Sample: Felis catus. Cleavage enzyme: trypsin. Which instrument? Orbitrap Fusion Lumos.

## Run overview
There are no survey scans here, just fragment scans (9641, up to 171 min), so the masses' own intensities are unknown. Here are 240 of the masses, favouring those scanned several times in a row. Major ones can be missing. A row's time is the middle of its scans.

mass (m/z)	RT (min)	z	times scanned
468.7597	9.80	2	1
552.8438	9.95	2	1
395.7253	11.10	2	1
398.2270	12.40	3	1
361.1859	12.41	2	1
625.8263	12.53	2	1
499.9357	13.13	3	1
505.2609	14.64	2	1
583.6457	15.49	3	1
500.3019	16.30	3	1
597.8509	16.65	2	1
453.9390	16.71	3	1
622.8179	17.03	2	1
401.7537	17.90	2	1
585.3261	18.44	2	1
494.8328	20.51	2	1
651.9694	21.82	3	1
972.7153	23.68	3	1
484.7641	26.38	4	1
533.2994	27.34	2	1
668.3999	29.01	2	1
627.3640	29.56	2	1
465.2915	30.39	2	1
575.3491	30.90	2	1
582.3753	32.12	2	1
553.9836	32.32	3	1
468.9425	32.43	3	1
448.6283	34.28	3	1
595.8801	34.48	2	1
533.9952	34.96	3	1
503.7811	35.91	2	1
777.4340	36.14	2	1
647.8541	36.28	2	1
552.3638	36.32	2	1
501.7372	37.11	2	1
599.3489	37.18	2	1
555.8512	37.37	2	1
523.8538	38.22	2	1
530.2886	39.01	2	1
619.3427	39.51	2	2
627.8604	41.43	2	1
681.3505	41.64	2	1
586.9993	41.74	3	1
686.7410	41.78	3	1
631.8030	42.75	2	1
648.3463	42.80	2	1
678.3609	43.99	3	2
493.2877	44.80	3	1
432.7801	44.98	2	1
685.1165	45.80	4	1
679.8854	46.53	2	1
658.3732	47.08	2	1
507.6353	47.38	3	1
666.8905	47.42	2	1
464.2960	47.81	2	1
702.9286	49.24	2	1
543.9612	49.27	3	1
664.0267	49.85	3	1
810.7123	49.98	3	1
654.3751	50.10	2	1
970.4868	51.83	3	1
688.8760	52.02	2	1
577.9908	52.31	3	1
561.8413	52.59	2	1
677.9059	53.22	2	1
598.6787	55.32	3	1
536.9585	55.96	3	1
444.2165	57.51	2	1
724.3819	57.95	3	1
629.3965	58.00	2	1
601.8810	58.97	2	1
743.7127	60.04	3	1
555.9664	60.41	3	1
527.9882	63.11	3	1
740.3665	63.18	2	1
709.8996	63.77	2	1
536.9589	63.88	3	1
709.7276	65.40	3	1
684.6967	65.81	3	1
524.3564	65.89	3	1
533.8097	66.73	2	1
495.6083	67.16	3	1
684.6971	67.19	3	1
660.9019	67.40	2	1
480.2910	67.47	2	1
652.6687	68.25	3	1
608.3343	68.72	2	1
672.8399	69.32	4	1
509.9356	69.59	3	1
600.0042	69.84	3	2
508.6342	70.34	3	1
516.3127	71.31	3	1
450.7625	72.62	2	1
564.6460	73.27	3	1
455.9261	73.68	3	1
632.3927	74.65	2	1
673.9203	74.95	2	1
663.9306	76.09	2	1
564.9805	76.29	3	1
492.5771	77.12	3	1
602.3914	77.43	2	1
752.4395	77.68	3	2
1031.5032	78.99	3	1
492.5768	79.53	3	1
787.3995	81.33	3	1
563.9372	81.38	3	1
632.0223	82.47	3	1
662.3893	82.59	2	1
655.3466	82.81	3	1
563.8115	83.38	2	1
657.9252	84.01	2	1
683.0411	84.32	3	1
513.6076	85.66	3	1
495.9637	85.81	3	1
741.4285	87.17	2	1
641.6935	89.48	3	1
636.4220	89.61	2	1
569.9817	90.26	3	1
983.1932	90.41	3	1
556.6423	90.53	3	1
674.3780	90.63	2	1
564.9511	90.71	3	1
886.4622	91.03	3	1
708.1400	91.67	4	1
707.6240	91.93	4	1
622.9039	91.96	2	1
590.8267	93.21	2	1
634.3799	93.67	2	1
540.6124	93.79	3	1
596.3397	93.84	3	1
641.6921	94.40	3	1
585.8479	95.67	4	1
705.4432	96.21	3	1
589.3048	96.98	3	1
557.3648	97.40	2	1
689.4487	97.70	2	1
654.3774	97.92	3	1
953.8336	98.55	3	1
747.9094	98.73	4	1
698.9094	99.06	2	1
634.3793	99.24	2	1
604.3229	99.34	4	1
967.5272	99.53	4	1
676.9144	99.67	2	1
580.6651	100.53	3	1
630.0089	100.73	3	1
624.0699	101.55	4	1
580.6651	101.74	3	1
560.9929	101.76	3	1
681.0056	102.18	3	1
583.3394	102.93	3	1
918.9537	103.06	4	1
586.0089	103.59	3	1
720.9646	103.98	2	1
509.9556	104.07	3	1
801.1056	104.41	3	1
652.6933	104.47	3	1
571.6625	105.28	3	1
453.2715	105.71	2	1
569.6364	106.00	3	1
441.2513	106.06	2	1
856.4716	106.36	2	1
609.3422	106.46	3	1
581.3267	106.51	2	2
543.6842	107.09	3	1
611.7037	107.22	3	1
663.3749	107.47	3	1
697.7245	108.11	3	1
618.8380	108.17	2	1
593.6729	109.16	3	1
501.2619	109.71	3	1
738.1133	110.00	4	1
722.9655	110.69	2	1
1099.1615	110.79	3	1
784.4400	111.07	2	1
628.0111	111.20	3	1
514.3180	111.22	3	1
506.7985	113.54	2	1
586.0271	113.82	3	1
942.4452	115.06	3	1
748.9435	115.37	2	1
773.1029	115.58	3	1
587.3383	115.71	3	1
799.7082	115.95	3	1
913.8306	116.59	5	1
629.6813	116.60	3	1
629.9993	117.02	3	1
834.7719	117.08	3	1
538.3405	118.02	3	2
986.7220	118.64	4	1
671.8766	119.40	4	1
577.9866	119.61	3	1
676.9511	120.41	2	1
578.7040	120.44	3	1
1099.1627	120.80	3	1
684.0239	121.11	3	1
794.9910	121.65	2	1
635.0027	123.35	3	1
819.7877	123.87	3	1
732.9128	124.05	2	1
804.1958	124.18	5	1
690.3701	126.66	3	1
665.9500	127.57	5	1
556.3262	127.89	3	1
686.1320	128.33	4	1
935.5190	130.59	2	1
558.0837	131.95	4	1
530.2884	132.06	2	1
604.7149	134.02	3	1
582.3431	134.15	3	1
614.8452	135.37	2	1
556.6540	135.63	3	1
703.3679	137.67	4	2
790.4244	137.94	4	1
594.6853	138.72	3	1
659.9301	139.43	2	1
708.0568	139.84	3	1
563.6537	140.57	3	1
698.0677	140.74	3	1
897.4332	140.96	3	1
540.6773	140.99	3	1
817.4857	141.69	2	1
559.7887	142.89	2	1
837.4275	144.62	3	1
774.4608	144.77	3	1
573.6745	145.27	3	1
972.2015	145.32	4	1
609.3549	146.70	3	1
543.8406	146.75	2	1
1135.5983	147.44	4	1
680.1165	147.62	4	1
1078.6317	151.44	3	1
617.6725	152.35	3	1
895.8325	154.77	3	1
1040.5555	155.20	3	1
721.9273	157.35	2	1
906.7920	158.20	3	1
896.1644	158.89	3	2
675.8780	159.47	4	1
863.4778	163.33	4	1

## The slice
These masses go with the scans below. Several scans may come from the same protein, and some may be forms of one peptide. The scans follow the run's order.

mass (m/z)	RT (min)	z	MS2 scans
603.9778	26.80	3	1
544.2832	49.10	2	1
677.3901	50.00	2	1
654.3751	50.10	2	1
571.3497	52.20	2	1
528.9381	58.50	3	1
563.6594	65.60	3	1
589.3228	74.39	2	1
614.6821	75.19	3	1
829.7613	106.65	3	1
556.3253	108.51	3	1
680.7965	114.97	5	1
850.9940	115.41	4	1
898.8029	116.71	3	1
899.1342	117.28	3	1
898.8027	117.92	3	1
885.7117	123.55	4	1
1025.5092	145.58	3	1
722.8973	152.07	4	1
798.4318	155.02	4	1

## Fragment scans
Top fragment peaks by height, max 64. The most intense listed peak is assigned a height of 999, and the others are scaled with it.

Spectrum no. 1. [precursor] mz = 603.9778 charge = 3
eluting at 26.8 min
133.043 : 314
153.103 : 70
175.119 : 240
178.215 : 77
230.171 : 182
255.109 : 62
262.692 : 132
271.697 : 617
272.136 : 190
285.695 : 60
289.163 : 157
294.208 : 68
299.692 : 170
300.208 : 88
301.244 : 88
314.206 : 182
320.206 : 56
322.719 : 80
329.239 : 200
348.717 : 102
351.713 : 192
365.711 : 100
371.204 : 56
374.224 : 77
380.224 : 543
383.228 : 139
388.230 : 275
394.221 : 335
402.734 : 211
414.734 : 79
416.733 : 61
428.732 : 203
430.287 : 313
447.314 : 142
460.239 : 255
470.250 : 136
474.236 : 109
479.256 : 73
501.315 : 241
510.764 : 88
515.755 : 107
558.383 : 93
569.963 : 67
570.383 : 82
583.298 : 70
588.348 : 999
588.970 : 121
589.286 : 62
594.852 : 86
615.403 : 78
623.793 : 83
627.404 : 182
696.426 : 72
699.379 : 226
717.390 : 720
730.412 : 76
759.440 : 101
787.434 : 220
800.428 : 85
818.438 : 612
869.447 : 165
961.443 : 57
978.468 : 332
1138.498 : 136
Sequences that fit: not identified

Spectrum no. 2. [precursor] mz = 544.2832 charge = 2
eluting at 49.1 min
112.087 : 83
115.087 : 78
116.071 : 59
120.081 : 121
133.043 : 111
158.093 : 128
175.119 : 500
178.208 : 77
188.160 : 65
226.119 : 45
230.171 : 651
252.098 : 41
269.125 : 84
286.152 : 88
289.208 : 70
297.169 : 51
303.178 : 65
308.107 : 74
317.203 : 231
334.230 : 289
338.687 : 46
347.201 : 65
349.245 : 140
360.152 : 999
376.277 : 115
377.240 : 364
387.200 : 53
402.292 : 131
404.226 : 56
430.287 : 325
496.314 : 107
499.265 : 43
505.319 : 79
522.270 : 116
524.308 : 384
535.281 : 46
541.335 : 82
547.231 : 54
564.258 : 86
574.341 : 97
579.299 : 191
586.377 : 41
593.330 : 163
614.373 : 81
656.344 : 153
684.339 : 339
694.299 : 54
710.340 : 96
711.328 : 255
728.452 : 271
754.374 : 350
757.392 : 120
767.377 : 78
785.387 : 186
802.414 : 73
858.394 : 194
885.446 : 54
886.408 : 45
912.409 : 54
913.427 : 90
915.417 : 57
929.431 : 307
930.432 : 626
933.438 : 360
Sequences that fit:
#1 [+229.1629]-FFC[+57.0215]TAGR (95%)
Peak annotations: 230.171 = intact tag; 175.119 = y1+; 524.308 = b2+; 377.240 = b1+; 684.339 = b3+; 711.328 = y6+; 785.387 = b4+; 656.344 = a3+; 349.245 = a1+; 158.093 = y1-NH3+; 120.081 = F immonium; 757.392 = a4+; 133.043 = C(cam) immonium; 496.314 = a2+; 286.152 = y3-NH3+; 564.258 = y5+; 112.087 = R-NH3 immonium; 767.377 = b4-H2O+; 303.178 = y3+; 404.226 = y4+; 694.299 = y6-NH3+; 547.231 = y5-NH3+; 387.200 = y4-NH3+; 535.281 = precursor-H2O++

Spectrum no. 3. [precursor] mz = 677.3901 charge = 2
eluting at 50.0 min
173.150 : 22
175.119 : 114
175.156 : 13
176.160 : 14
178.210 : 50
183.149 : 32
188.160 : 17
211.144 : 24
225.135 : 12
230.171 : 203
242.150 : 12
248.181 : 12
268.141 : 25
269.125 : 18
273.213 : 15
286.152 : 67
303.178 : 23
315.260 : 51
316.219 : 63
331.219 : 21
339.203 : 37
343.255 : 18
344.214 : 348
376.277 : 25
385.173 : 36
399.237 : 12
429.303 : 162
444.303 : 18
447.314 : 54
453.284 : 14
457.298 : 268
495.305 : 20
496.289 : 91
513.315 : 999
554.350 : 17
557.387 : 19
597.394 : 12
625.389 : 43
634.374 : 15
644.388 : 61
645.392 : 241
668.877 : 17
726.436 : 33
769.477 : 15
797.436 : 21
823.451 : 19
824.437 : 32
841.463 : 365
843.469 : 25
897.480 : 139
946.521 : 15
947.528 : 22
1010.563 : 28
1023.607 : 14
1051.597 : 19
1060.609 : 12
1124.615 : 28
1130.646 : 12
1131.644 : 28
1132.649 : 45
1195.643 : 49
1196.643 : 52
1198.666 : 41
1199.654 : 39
Sequences that fit:
#1 [+229.1629]-NLPATDPIQR (99%)
Peak annotations: 513.315 = y4+; 841.463 = b6+; 344.214 = b1+; 457.298 = b2+; 230.171 = intact tag; 429.303 = a2+; 897.480 = y8+; 175.119 = y1+; 496.289 = y4-NH3+; 286.152 = y2-NH3+; 316.219 = a1+; 625.389 = b4+; 339.203 = int(PIQ); 385.173 = int(PATD); 726.436 = b5+; 824.437 = b6-NH3+; 183.149 = int(LP-CO); 1010.563 = y9+; 211.144 = int(LP); 303.178 = y2+; 495.305 = y4-H2O+; 1051.597 = b8+; 823.451 = b6-H2O+; 554.350 = b3+; 668.877 = precursor-NH3++; 1023.607 = a8+; 597.394 = a4+; 242.150 = int(IQ); 399.237 = y3-NH3+

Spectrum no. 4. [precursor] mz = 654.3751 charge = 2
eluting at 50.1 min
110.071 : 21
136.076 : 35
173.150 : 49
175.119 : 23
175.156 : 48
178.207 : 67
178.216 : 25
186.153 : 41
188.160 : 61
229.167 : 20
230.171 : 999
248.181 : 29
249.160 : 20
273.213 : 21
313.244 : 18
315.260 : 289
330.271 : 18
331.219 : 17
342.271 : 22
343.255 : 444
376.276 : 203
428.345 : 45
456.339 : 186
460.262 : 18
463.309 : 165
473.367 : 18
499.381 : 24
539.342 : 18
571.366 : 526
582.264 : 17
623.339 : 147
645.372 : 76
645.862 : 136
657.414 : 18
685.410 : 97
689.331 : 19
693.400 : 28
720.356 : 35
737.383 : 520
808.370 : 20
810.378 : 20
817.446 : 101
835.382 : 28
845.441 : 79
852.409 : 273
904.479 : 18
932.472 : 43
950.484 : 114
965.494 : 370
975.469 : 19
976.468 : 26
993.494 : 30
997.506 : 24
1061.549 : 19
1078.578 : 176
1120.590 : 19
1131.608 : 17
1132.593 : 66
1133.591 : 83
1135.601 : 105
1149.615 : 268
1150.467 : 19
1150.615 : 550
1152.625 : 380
Sequences that fit:
#1 [+229.1629]-LLDNC[+57.0215]SK[+229.1629] (99%)
Peak annotations: 230.171 = intact tag; 571.366 = b3+; 737.383 = y4+; 343.255 = b1+; 965.494 = y6+; 315.260 = a1+; 852.409 = y5+; 376.276 = y1+; 456.339 = b2+; 463.309 = y2+; 623.339 = y3+; 645.862 = precursor-NH3++; 817.446 = a5+; 685.410 = b4+; 845.441 = b5+; 645.372 = precursor-H2O++; 428.345 = a2+; 932.472 = b6+; 720.356 = y4-NH3+; 835.382 = y5-NH3+; 904.479 = a6+; 657.414 = a4+

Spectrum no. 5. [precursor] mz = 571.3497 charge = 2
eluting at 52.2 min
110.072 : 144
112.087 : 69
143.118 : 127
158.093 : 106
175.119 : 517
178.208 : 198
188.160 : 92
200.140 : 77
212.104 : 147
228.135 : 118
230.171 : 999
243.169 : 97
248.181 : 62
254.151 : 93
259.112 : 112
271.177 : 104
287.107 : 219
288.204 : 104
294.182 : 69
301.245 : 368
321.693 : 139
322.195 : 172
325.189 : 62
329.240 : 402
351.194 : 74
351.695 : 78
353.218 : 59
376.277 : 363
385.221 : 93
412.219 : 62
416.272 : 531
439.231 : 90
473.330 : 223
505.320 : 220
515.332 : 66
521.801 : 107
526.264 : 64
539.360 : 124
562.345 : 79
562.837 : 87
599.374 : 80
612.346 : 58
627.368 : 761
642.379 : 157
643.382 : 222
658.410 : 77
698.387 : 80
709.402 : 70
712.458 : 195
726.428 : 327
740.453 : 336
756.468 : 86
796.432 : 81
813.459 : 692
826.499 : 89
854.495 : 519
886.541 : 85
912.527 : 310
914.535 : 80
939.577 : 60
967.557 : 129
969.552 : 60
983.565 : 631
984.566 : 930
Sequences that fit:
#1 [+229.1629]-VSPNLNLR (85%)
#2 anything else (15%)
Peak annotations: 230.171 = intact tag; 627.368 = b4+; 813.459 = y7+; 416.272 = b2+; 854.495 = b6+; 175.119 = y1+; 329.240 = b1+; 301.245 = a1+; 740.453 = b5+; 726.428 = y6+; 712.458 = a5+; 212.104 = int(PN); 228.135 = int(NL); 158.093 = y1-NH3+; 288.204 = y2+; 271.177 = y2-NH3+; 385.221 = y3-NH3+; 439.231 = int(PNLN); 826.499 = a6+; 562.837 = precursor-NH3++; 796.432 = y7-NH3+; 599.374 = a4+; 562.345 = precursor-H2O++; 200.140 = int(NL-CO); 709.402 = y6-NH3+; 112.087 = R-NH3 immonium; 515.332 = y4+; 325.189 = int(PNL); 412.219 = int(SPNL); 612.346 = y5-NH3+

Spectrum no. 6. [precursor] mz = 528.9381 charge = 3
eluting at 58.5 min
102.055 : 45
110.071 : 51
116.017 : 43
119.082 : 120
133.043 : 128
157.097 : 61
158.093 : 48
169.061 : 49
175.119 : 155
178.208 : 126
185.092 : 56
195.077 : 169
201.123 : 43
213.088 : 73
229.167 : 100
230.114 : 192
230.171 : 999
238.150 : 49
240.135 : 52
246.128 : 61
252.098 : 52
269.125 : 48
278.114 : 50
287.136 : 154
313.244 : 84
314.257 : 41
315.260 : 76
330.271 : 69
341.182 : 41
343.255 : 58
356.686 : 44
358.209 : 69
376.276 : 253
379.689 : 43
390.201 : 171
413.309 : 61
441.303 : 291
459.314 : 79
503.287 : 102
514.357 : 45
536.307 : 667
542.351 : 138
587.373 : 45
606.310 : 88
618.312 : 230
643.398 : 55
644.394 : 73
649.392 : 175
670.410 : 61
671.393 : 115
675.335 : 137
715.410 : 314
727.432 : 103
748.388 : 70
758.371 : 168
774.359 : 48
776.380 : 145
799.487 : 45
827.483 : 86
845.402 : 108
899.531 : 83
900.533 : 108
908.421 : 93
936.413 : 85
Sequences that fit:
#1 [+229.1629]-C[+57.0215]IDGTC[+57.0215]IC[+57.0215]K[+229.1629] (99%)
Peak annotations: 230.171 = intact tag; 536.307 = y2+; 376.276 = y1+; 618.312 = b3+; 649.392 = y3+; 390.201 = b1+; 758.371 = b5-H2O+; 776.380 = b5+; 675.335 = b4+; 133.043 = C(cam) immonium; 503.287 = b2+; 908.421 = a6+; 936.413 = b6+; 748.388 = a5+

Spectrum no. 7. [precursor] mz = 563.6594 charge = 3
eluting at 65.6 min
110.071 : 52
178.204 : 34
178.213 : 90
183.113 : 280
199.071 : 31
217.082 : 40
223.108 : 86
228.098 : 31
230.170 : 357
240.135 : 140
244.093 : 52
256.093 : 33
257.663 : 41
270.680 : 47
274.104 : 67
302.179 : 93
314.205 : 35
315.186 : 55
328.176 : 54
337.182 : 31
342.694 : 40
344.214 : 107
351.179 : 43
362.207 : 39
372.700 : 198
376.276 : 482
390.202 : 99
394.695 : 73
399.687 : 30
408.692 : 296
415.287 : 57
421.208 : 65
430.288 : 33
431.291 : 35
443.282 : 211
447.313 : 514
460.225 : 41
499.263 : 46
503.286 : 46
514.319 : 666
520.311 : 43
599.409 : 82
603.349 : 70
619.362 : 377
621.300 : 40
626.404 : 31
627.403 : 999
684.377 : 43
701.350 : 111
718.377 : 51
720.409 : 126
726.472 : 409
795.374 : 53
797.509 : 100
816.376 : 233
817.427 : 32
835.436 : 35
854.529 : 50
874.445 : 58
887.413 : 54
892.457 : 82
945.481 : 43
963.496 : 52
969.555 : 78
Sequences that fit:
#1 [+229.1629]-NVALVAGDTGDAK[+229.1629] (99%)
Peak annotations: 627.403 = b4+; 514.319 = b3+; 447.313 = y2+; 376.276 = y1+; 726.472 = b5+; 619.362 = y4+; 230.170 = intact tag; 443.282 = b2+; 720.409 = y5+; 344.214 = b1+; 797.509 = b6+; 599.409 = a4+; 892.457 = y7+; 969.555 = b8+; 274.104 = int(GDT); 874.445 = y7-H2O+; 415.287 = a2+; 963.496 = y8+; 244.093 = int(AGD); 854.529 = b7+; 945.481 = y8-H2O+; 217.082 = int(DT); 835.436 = y6+; 430.288 = y2-NH3+; 256.093 = int(GDT-H2O); 817.427 = y6-H2O+; 199.071 = int(DT-H2O)

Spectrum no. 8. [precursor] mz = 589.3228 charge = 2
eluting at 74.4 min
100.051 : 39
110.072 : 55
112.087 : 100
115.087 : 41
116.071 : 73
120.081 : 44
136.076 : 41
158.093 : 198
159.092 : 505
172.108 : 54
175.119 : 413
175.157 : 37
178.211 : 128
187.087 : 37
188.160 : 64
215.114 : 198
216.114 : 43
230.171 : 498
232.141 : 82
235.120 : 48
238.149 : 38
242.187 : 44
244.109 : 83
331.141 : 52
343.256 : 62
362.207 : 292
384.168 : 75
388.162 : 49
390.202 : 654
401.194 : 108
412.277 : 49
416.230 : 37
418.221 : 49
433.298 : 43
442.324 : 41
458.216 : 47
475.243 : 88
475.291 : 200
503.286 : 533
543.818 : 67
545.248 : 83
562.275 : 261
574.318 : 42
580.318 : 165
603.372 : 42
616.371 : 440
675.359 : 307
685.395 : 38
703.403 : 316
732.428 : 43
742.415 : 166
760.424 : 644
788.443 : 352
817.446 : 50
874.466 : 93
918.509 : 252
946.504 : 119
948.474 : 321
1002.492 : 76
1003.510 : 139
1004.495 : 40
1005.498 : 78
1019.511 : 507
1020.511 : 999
Sequences that fit:
#1 [+229.1629]-C[+57.0215]IISGWGR (99%)
Peak annotations: 390.202 = b1+; 760.424 = b5+; 503.286 = b2+; 159.092 = W immonium; 230.171 = intact tag; 616.371 = b3+; 175.119 = y1+; 788.443 = y7+; 703.403 = b4+; 675.359 = y6+; 362.207 = a1+; 562.275 = y5+; 918.509 = a6+; 475.291 = a2+; 215.114 = y2-NH3+; 158.093 = y1-NH3+; 742.415 = b5-H2O+; 580.318 = precursor-H2O++; 946.504 = b6+; 401.194 = y3-NH3+; 112.087 = R-NH3 immonium; 475.243 = y4+; 545.248 = y5-NH3+; 244.109 = int(GW); 232.141 = y2+; 331.141 = int(SGW); 418.221 = y3+; 388.162 = int(SGWG); 458.216 = y4-NH3+; 732.428 = a5+; 216.114 = int(GW-CO); 685.395 = b4-H2O+

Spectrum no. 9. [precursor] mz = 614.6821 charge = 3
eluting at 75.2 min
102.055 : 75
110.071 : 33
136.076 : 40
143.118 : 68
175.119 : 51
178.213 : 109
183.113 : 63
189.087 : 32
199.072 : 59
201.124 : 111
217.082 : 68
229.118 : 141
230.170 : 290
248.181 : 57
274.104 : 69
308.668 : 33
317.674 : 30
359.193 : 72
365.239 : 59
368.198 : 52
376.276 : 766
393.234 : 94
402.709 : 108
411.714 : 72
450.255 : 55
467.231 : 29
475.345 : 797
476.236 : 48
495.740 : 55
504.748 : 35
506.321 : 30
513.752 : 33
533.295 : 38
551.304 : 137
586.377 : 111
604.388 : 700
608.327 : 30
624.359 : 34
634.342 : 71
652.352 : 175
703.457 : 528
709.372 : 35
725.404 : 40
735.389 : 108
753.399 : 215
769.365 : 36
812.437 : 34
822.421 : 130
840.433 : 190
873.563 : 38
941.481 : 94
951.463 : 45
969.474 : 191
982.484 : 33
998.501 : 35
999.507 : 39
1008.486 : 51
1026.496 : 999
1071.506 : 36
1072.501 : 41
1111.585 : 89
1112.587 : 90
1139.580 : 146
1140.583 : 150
Sequences that fit:
#1 [+229.1629]-YGTTTSEGIVEVK[+229.1629] (99%)
Peak annotations: 1026.496 = b8+; 475.345 = y2+; 376.276 = y1+; 604.388 = y3+; 703.457 = y4+; 230.170 = intact tag; 753.399 = b5+; 969.474 = b7+; 840.433 = b6+; 652.352 = b4+; 1140.583 = b9+ isotope; 1139.580 = b9+; 229.118 = int(VE); 551.304 = b3+; 822.421 = b6-H2O+; 586.377 = y3-H2O+; 201.124 = int(VE-CO); 735.389 = b5-H2O+; 393.234 = b1+; 941.481 = a7+; 1112.587 = a9+ isotope; 1111.585 = a9+; 102.055 = E immonium; 634.342 = b4-H2O+; 274.104 = int(SEG); 217.082 = int(SE); 199.072 = int(SE-H2O); 365.239 = a1+; 450.255 = b2+; 1008.486 = b8-H2O+; 951.463 = b7-H2O+; 725.404 = y12++; 136.076 = Y immonium; 999.507 = a8+ isotope; 533.295 = b3-H2O+; 873.563 = y6+; 998.501 = a8+; 624.359 = a4+; 812.437 = a6+; 189.087 = int(TS)

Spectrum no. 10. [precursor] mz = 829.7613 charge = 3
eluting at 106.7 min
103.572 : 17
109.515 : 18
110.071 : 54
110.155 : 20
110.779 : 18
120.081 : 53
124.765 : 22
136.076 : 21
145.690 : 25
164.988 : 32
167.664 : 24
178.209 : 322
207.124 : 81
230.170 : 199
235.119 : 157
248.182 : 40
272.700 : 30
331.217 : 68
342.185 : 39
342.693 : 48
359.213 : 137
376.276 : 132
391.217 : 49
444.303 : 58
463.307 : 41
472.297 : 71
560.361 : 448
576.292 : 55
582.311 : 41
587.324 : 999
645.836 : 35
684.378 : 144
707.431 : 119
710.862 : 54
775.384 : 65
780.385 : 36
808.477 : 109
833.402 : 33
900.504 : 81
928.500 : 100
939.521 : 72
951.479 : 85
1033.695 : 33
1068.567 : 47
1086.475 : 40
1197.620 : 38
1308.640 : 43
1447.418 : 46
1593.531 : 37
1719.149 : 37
Sequences that fit:
#1 [+229.1629]-EIDPPFPHQEEMTFPSK[+229.1629] (99%)
Peak annotations: 587.324 = b3+; 560.361 = y3+; 230.170 = intact tag; 235.119 = int(PH); 684.378 = b4+; 359.213 = b1+; 376.276 = y1+; 707.431 = y4+; 808.477 = y5+; 928.500 = b6+; 900.504 = a6+; 207.124 = int(PH-CO); 939.521 = y6+; 472.297 = b2+; 331.217 = a1+; 444.303 = a2+; 576.292 = int(PPFPH); 110.071 = H immonium; 120.081 = F immonium; 1068.567 = y7+; 1308.640 = y9-NH3+; 463.307 = y2+; 780.385 = y11++; 645.836 = b9++

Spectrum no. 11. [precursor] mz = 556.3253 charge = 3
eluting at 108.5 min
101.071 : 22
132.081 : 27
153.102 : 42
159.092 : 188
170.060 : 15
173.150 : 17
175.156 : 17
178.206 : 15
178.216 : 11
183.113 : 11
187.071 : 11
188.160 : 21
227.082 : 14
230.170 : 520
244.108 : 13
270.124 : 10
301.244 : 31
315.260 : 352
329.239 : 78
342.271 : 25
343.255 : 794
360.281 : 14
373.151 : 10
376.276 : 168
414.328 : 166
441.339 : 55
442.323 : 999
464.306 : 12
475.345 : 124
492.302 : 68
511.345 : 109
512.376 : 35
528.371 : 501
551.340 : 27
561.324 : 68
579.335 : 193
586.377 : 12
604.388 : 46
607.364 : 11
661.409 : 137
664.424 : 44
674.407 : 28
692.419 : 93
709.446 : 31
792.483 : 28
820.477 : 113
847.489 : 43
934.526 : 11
Sequences that fit:
#1 [+229.1629]-VYSLQWGEVK[+229.1629] (99%)
Peak annotations: 230.170 = intact tag; 579.335 = b3+; 159.092 = W immonium; 376.276 = y1+; 661.409 = y4+; 475.345 = y2+; 820.477 = b5+; 692.419 = b4+; 329.239 = b1+; 561.324 = b3-H2O+; 492.302 = b2+; 604.388 = y3+; 664.424 = a4+; 847.489 = y5+; 301.244 = a1+; 674.407 = b4-H2O+; 792.483 = a5+; 551.340 = a3+; 101.071 = Q immonium; 586.377 = y3-H2O+; 464.306 = a2+; 373.151 = int(WGE)

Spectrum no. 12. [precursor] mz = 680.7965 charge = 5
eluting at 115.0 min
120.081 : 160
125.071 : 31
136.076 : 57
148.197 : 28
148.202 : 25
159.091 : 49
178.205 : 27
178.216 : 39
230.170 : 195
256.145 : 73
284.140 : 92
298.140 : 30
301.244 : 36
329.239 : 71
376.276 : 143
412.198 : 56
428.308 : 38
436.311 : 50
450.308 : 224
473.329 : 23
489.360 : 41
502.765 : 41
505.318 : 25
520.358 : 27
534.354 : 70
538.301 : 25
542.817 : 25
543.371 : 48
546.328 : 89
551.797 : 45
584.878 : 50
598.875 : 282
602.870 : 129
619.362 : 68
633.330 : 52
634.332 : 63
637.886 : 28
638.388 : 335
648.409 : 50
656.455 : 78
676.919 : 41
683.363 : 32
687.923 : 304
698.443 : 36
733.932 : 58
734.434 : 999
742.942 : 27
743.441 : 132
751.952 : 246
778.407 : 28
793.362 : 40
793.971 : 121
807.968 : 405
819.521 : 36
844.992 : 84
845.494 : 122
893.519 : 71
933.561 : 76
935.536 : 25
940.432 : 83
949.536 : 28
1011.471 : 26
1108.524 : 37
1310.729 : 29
Sequences that fit:
#1 [+229.1629]-VVGGK[+229.1629]PAEVGDFPWQVAIK[+229.1629]DNEK[+229.1629] (99%)
Peak annotations: 734.434 = b11++; 807.968 = b12++; 638.388 = y7++; 687.923 = y8++; 598.875 = b8++; 751.952 = y9++; 450.308 = b5++; 230.170 = intact tag; 120.081 = F immonium; 376.276 = y1+; 743.441 = y9-NH3++; 602.870 = y6++; 845.494 = y10++ isotope; 284.140 = int(PW); 546.328 = y5++; 844.992 = y10++; 256.145 = int(PW-CO); 329.239 = b1+; 893.519 = y11++; 534.354 = b7++; 619.362 = y3+; 412.198 = int(PWQ); 648.409 = b9++; 159.091 = W immonium; 676.919 = b10++; 428.308 = b2+; 301.244 = a1+; 298.140 = int(PAE); 949.536 = b14++; 742.942 = y9-H2O++; 505.318 = y2+

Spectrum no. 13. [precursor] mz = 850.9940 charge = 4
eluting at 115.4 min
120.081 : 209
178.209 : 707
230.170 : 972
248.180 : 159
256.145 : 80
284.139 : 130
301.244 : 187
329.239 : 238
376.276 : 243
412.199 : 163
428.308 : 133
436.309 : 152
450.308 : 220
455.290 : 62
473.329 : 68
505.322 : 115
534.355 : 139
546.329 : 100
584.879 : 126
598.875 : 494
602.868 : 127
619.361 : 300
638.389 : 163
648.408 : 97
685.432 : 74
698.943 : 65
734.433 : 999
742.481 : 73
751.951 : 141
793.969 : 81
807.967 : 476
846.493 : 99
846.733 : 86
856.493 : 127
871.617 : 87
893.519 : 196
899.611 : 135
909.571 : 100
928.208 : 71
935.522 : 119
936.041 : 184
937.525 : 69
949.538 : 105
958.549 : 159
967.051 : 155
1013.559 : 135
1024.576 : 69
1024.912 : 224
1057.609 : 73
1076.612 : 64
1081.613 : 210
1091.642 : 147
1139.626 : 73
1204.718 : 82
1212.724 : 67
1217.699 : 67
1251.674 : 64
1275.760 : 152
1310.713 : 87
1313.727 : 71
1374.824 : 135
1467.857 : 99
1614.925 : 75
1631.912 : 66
Sequences that fit:
#1 [+229.1629]-VVGGK[+229.1629]PAEVGDFPWQVAIK[+229.1629]DNEK[+229.1629] at M+1 (99%)
Peak annotations: 734.433 = b11++; 230.170 = intact tag; 598.875 = b8++; 807.967 = b12++; 619.361 = y3+; 376.276 = y1+; 329.239 = b1+; 450.308 = b5++; 120.081 = F immonium; 893.519 = y11++; 301.244 = a1+; 412.199 = int(PWQ); 638.389 = y7++; 967.051 = y12++; 1275.760 = y7+; 1091.642 = y5+; 751.951 = y9++; 534.355 = b7++; 1013.559 = b15++; 899.611 = b5+; 1374.824 = y8+; 428.308 = b2+; 284.139 = int(PW); 856.493 = b13++; 602.868 = y6++; 505.322 = y2+; 949.538 = b14++; 546.329 = y5++; 846.493 = precursor-NH3++++; 1467.857 = b11+; 648.408 = b9++; 871.617 = a5+; 256.145 = int(PW-CO); 1614.925 = b12+

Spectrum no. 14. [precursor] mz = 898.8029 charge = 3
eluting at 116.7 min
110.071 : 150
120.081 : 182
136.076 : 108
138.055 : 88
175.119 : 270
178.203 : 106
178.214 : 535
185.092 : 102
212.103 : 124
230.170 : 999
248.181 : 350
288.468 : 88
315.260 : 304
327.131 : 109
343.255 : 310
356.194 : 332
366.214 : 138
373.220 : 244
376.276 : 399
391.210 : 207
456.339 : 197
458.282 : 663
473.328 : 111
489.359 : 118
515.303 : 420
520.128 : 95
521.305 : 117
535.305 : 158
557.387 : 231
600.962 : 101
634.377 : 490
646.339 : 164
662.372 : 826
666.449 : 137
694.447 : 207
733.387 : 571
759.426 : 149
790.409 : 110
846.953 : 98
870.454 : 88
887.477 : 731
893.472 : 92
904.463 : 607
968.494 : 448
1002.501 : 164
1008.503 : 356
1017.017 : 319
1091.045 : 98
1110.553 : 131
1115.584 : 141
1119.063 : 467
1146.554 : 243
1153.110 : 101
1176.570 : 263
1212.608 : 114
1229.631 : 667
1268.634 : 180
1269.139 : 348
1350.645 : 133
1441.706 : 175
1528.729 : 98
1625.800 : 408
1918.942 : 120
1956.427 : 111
Sequences that fit:
#1 [+229.1629]-LDGFPPGRPSPDNLDQIC[+57.0215]LPTR (99%)
Peak annotations: 230.170 = intact tag; 662.372 = b4+; 887.477 = y7+; 1229.631 = y10+; 458.282 = b2+; 904.463 = b15++; 733.387 = b12++; 634.377 = a4+; 1119.063 = y20++; 968.494 = b16++; 515.303 = b3+; 1625.800 = y14+; 1008.503 = y18-NH3++; 356.194 = y3-NH3+; 1017.017 = y18++; 343.255 = b1+; 315.260 = a1+; 175.119 = y1+; 1176.570 = y21++; 373.220 = y3+; 120.081 = F immonium; 1441.706 = y12+; 1002.501 = y8+; 646.339 = y5+; 535.305 = b8++; 759.426 = b5+; 1115.584 = y9+; 1110.553 = y20-NH3++; 1918.942 = b16-NH3+; 1212.608 = y10-NH3+; 790.409 = b13++; 327.131 = int(PDN); 185.092 = int(PS); 846.953 = b14++; 870.454 = y7-NH3+

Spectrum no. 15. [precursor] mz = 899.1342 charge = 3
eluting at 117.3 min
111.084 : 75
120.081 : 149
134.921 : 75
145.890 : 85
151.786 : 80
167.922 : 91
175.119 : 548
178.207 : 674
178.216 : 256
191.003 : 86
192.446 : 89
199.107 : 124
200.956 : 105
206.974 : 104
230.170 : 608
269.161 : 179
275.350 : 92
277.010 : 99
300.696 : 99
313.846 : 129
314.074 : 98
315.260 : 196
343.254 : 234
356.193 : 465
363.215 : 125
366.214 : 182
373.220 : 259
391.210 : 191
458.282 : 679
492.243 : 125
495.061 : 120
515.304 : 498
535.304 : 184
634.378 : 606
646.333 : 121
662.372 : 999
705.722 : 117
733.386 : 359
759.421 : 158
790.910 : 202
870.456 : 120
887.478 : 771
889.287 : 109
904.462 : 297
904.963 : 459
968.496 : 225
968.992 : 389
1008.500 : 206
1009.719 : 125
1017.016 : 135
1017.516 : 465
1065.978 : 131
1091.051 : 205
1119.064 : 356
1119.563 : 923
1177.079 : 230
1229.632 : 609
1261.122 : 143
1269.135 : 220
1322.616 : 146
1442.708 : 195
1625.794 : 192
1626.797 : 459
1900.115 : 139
Sequences that fit:
#1 [+229.1629]-LDGFPPGRPSPDNLDQIC[+57.0215]LPTR at M+1 (90%)
Peak annotations: 662.372 = b4+; 1119.563 = y20++ isotope; 887.478 = y7+; 458.282 = b2+; 1229.632 = y10+; 230.170 = intact tag; 634.378 = a4+; 175.119 = y1+; 515.304 = b3+; 356.193 = y3-NH3+; 1017.516 = y18++ isotope; 904.963 = b15++ isotope; 1626.797 = y14+ isotope; 968.992 = b16++ isotope; 733.386 = b12++; 1119.064 = y20++; 904.462 = b15++; 373.220 = y3+; 343.254 = b1+; 968.496 = b16++; 1008.500 = y18-NH3++; 315.260 = a1+; 1625.794 = y14+; 535.304 = b8++; 759.421 = b5+; 120.081 = F immonium; 1017.016 = y18++; 199.107 = int(PT); 646.333 = y5+; 870.456 = y7-NH3+

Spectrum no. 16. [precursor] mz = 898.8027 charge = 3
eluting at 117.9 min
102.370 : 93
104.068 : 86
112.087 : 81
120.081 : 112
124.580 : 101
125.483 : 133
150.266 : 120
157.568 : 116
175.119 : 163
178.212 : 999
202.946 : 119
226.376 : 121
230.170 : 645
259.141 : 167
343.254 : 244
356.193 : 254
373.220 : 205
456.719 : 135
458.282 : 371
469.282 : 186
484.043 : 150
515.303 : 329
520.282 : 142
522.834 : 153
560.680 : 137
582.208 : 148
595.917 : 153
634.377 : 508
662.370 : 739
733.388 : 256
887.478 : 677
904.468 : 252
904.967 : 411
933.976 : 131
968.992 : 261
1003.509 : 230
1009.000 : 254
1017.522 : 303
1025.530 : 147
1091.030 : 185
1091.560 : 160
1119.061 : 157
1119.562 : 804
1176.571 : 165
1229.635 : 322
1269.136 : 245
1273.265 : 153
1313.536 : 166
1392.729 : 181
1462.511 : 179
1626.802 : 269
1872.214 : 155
Same precursor as scan 14. Recurring here: scan 14's b12++, b15++, y1+, y3+, y7+, y10+, y20++ and y21++.
Sequences that fit:
#1 [+229.1629]-LDGFPPGRPSPDNLDQIC[+57.0215]LPTR (90%)
Peak annotations: 662.370 = b4+; 887.478 = y7+; 230.170 = intact tag; 634.377 = a4+; 904.967 = b15++ isotope; 458.282 = b2+; 515.303 = b3+; 1229.635 = y10+; 733.388 = b12++; 356.193 = y3-NH3+; 904.468 = b15++; 343.254 = b1+; 373.220 = y3+; 469.282 = y4-NH3+; 259.141 = y2-NH3+; 1176.571 = y21++; 175.119 = y1+; 1119.061 = y20++; 120.081 = F immonium; 112.087 = R-NH3 immonium

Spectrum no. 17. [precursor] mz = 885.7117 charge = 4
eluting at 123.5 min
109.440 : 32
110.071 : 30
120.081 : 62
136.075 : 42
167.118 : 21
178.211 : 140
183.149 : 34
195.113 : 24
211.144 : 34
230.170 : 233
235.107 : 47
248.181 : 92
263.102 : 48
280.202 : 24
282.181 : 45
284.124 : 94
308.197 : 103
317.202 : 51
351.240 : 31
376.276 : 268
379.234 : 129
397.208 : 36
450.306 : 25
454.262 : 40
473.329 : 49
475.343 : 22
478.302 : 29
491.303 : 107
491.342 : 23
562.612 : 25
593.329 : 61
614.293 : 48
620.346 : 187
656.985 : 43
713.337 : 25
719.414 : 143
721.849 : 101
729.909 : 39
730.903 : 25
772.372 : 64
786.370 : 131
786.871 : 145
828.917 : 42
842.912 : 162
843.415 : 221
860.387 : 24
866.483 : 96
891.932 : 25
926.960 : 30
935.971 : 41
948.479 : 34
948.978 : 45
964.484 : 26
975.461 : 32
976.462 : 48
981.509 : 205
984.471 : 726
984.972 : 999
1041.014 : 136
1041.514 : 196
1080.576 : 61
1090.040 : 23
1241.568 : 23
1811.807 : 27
Sequences that fit: no reliable match

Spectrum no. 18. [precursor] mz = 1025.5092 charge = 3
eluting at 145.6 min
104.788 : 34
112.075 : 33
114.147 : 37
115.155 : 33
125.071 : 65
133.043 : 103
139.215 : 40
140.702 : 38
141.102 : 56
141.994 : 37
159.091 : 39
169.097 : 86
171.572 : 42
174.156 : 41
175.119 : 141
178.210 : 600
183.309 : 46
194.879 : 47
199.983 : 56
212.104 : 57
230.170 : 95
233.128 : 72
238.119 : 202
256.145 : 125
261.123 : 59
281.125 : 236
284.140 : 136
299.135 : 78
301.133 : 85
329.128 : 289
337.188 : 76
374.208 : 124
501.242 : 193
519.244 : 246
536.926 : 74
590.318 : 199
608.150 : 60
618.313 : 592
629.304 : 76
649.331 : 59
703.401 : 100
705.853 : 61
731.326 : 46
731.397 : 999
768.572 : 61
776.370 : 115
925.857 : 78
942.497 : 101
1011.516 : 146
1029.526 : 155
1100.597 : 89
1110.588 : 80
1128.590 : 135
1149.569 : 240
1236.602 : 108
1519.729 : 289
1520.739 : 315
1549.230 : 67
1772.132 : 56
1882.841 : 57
Sequences that fit:
#1 [+229.1629]-EC[+57.0215]VLPNSVPAC[+57.0215]VPWSPYLFQPNDR (99%)
Peak annotations: 731.397 = b4+; 618.313 = b3+; 1520.739 = y12+ isotope; 1519.729 = y12+; 329.128 = int(PAC[+57.0215]); 519.244 = b2+; 1149.569 = y9+; 281.125 = int(PNS-H2O); 590.318 = a3+; 501.242 = y4+; 1029.526 = b7+; 1011.516 = b7-H2O+; 175.119 = y1+; 284.140 = int(PW); 1128.590 = b8+; 256.145 = int(PW-CO); 374.208 = int(PYL); 776.370 = y6+; 1236.602 = y10+; 133.043 = C(cam) immonium; 942.497 = b6+; 703.401 = a4+; 230.170 = intact tag; 1100.597 = a8+; 169.097 = int(PA); 1110.588 = b8-H2O+; 299.135 = int(PNS); 629.304 = y5+; 233.128 = int(PY-CO); 649.331 = int(PYLFQ); 261.123 = int(PY); 212.104 = int(PN); 141.102 = int(PA-CO); 159.091 = W immonium

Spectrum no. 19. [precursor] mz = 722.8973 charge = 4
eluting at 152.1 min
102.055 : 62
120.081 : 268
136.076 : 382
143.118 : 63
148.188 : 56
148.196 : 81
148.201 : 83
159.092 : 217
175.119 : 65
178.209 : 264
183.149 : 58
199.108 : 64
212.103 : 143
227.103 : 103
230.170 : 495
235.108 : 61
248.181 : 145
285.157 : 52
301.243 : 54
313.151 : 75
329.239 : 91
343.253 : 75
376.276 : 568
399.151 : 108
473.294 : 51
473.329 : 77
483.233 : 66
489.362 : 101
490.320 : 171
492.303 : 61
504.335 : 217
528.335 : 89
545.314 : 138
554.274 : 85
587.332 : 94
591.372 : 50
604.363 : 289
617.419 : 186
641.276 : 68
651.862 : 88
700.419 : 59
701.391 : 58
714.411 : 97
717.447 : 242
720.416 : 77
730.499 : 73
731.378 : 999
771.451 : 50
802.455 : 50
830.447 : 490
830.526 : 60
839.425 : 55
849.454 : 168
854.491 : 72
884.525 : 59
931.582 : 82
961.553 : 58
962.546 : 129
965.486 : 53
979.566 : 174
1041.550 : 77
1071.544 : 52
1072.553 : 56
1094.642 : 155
Sequences that fit:
#1 [+229.1629]-VTDADVPNTPAWQAVYTILNNK[+229.1629] (99%)
Peak annotations: 731.378 = b5+; 376.276 = y1+; 230.170 = intact tag; 830.447 = b6+; 136.076 = Y immonium; 604.363 = y3+; 717.447 = y4+; 159.092 = W immonium; 490.320 = y2+; 1094.642 = y7+; 212.103 = int(PN); 545.314 = b3+; 587.332 = y3-NH3+; 329.239 = b1+; 554.274 = int(PAWQA); 931.582 = y6+; 1041.550 = b8+; 313.151 = int(PNT); 483.233 = int(PAWQ); 199.108 = int(TP); 830.526 = y5+; 700.419 = y4-NH3+; 301.243 = a1+; 473.294 = y2-NH3+; 802.455 = a6+

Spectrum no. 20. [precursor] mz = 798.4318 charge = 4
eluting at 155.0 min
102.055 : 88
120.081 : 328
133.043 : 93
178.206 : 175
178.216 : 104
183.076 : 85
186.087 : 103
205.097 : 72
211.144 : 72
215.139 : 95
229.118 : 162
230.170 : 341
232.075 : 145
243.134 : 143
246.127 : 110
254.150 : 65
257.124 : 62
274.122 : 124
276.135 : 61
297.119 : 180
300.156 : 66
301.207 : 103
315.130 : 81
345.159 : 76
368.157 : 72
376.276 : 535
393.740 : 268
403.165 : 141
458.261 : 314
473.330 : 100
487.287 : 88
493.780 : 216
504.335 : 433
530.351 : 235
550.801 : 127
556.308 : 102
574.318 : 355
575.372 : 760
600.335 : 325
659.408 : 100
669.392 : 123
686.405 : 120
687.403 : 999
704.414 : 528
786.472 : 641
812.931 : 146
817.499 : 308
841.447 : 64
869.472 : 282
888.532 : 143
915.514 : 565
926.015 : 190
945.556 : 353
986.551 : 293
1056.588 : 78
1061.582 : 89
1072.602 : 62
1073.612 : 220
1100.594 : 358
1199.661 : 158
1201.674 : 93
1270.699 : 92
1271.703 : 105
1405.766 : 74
Sequences that fit:
#1 [+229.1629]-AWSIVEANVAC[+57.0215]LELGFQQGALEAQK[+229.1629] (99%)
Peak annotations: 687.403 = b4+; 575.372 = y3+; 786.472 = b5+; 915.514 = b6+; 376.276 = y1+; 704.414 = y4+; 504.335 = y2+; 1100.594 = b8+; 574.318 = b3+; 945.556 = y7+; 230.170 = intact tag; 120.081 = F immonium; 817.499 = y5+; 986.551 = b7+; 1073.612 = y8+; 297.119 = int(EAN-H2O); 229.118 = int(VE); 1199.661 = b9+; 232.075 = int(AC[+57.0215]); 243.134 = int(LE); 888.532 = y6+; 403.165 = int(C[+57.0215]LE); 274.122 = int(C[+57.0215]L); 669.392 = b4-H2O+; 686.405 = y4-H2O+; 246.127 = int(C[+57.0215]L-CO); 1271.703 = b10+ isotope; 301.207 = b1+; 186.087 = int(AN); 556.308 = b3-H2O+; 659.408 = a4+; 215.139 = int(LE-CO); 133.043 = C(cam) immonium; 1201.674 = y9+; 1270.699 = b10+; 102.055 = E immonium; 487.287 = b2+; 315.130 = int(EAN); 1056.588 = y8-NH3+; 345.159 = int(AC[+57.0215]L); 1405.766 = y11+; 205.097 = int(GF); 300.156 = int(VEA); 1072.602 = a8+; 257.124 = int(QQ); 276.135 = int(FQ)

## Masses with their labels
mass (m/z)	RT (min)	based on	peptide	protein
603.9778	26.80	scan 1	unknown	-
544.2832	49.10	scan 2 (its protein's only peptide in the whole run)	[+229.1629]-FFC[+57.0215]TAGR	THUMPD2 (rests on one peptide)
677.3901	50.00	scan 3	[+229.1629]-NLPATDPIQR	ECM1
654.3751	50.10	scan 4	[+229.1629]-LLDNC[+57.0215]SK[+229.1629]	CFI
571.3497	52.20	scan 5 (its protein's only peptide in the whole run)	[+229.1629]-VSPNLNLR	SMPDL3A (rests on one peptide)
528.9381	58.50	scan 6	[+229.1629]-C[+57.0215]IDGTC[+57.0215]IC[+57.0215]K[+229.1629]	CFI
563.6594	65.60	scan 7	[+229.1629]-NVALVAGDTGDAK[+229.1629]	ECM1
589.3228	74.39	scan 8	[+229.1629]-C[+57.0215]IISGWGR	CFI
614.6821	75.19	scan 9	[+229.1629]-YGTTTSEGIVEVK[+229.1629]	CFI
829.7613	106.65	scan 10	[+229.1629]-EIDPPFPHQEEMTFPSK[+229.1629]	ECM1
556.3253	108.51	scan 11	[+229.1629]-VYSLQWGEVK[+229.1629]	CFI
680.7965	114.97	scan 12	[+229.1629]-VVGGK[+229.1629]PAEVGDFPWQVAIK[+229.1629]DNEK[+229.1629]	CFI
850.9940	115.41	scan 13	[+229.1629]-VVGGK[+229.1629]PAEVGDFPWQVAIK[+229.1629]DNEK[+229.1629] at M+1	CFI
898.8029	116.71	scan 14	[+229.1629]-LDGFPPGRPSPDNLDQIC[+57.0215]LPTR	ECM1
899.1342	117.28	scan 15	[+229.1629]-LDGFPPGRPSPDNLDQIC[+57.0215]LPTR at M+1	ECM1
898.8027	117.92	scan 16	[+229.1629]-LDGFPPGRPSPDNLDQIC[+57.0215]LPTR	ECM1
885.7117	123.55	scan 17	unknown	-
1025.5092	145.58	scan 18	[+229.1629]-EC[+57.0215]VLPNSVPAC[+57.0215]VPWSPYLFQPNDR	CFI
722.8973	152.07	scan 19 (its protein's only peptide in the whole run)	[+229.1629]-VTDADVPNTPAWQAVYTILNNK[+229.1629]	CDH1 (rests on one peptide)
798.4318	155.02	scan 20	[+229.1629]-AWSIVEANVAC[+57.0215]LELGFQQGALEAQK[+229.1629]	CFI

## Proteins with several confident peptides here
- Scans 3, 7, 10, 14, 15 and 16: 4 peptides of Extracellular matrix protein 1 (ECM1, A0ABI7ZTE5). These scans cover residues 99-115, 152-173, 312-321 and 494-506 of its 528 residues.
- Scans 4, 6, 8, 9, 11, 12, 13, 18 and 20: 8 peptides of Acrosin (CFI, A0ABI7ZBP8). These scans cover residues 71-79, 135-147, 161-185, 376-398, 523-554 and 561-577 of its 663 residues.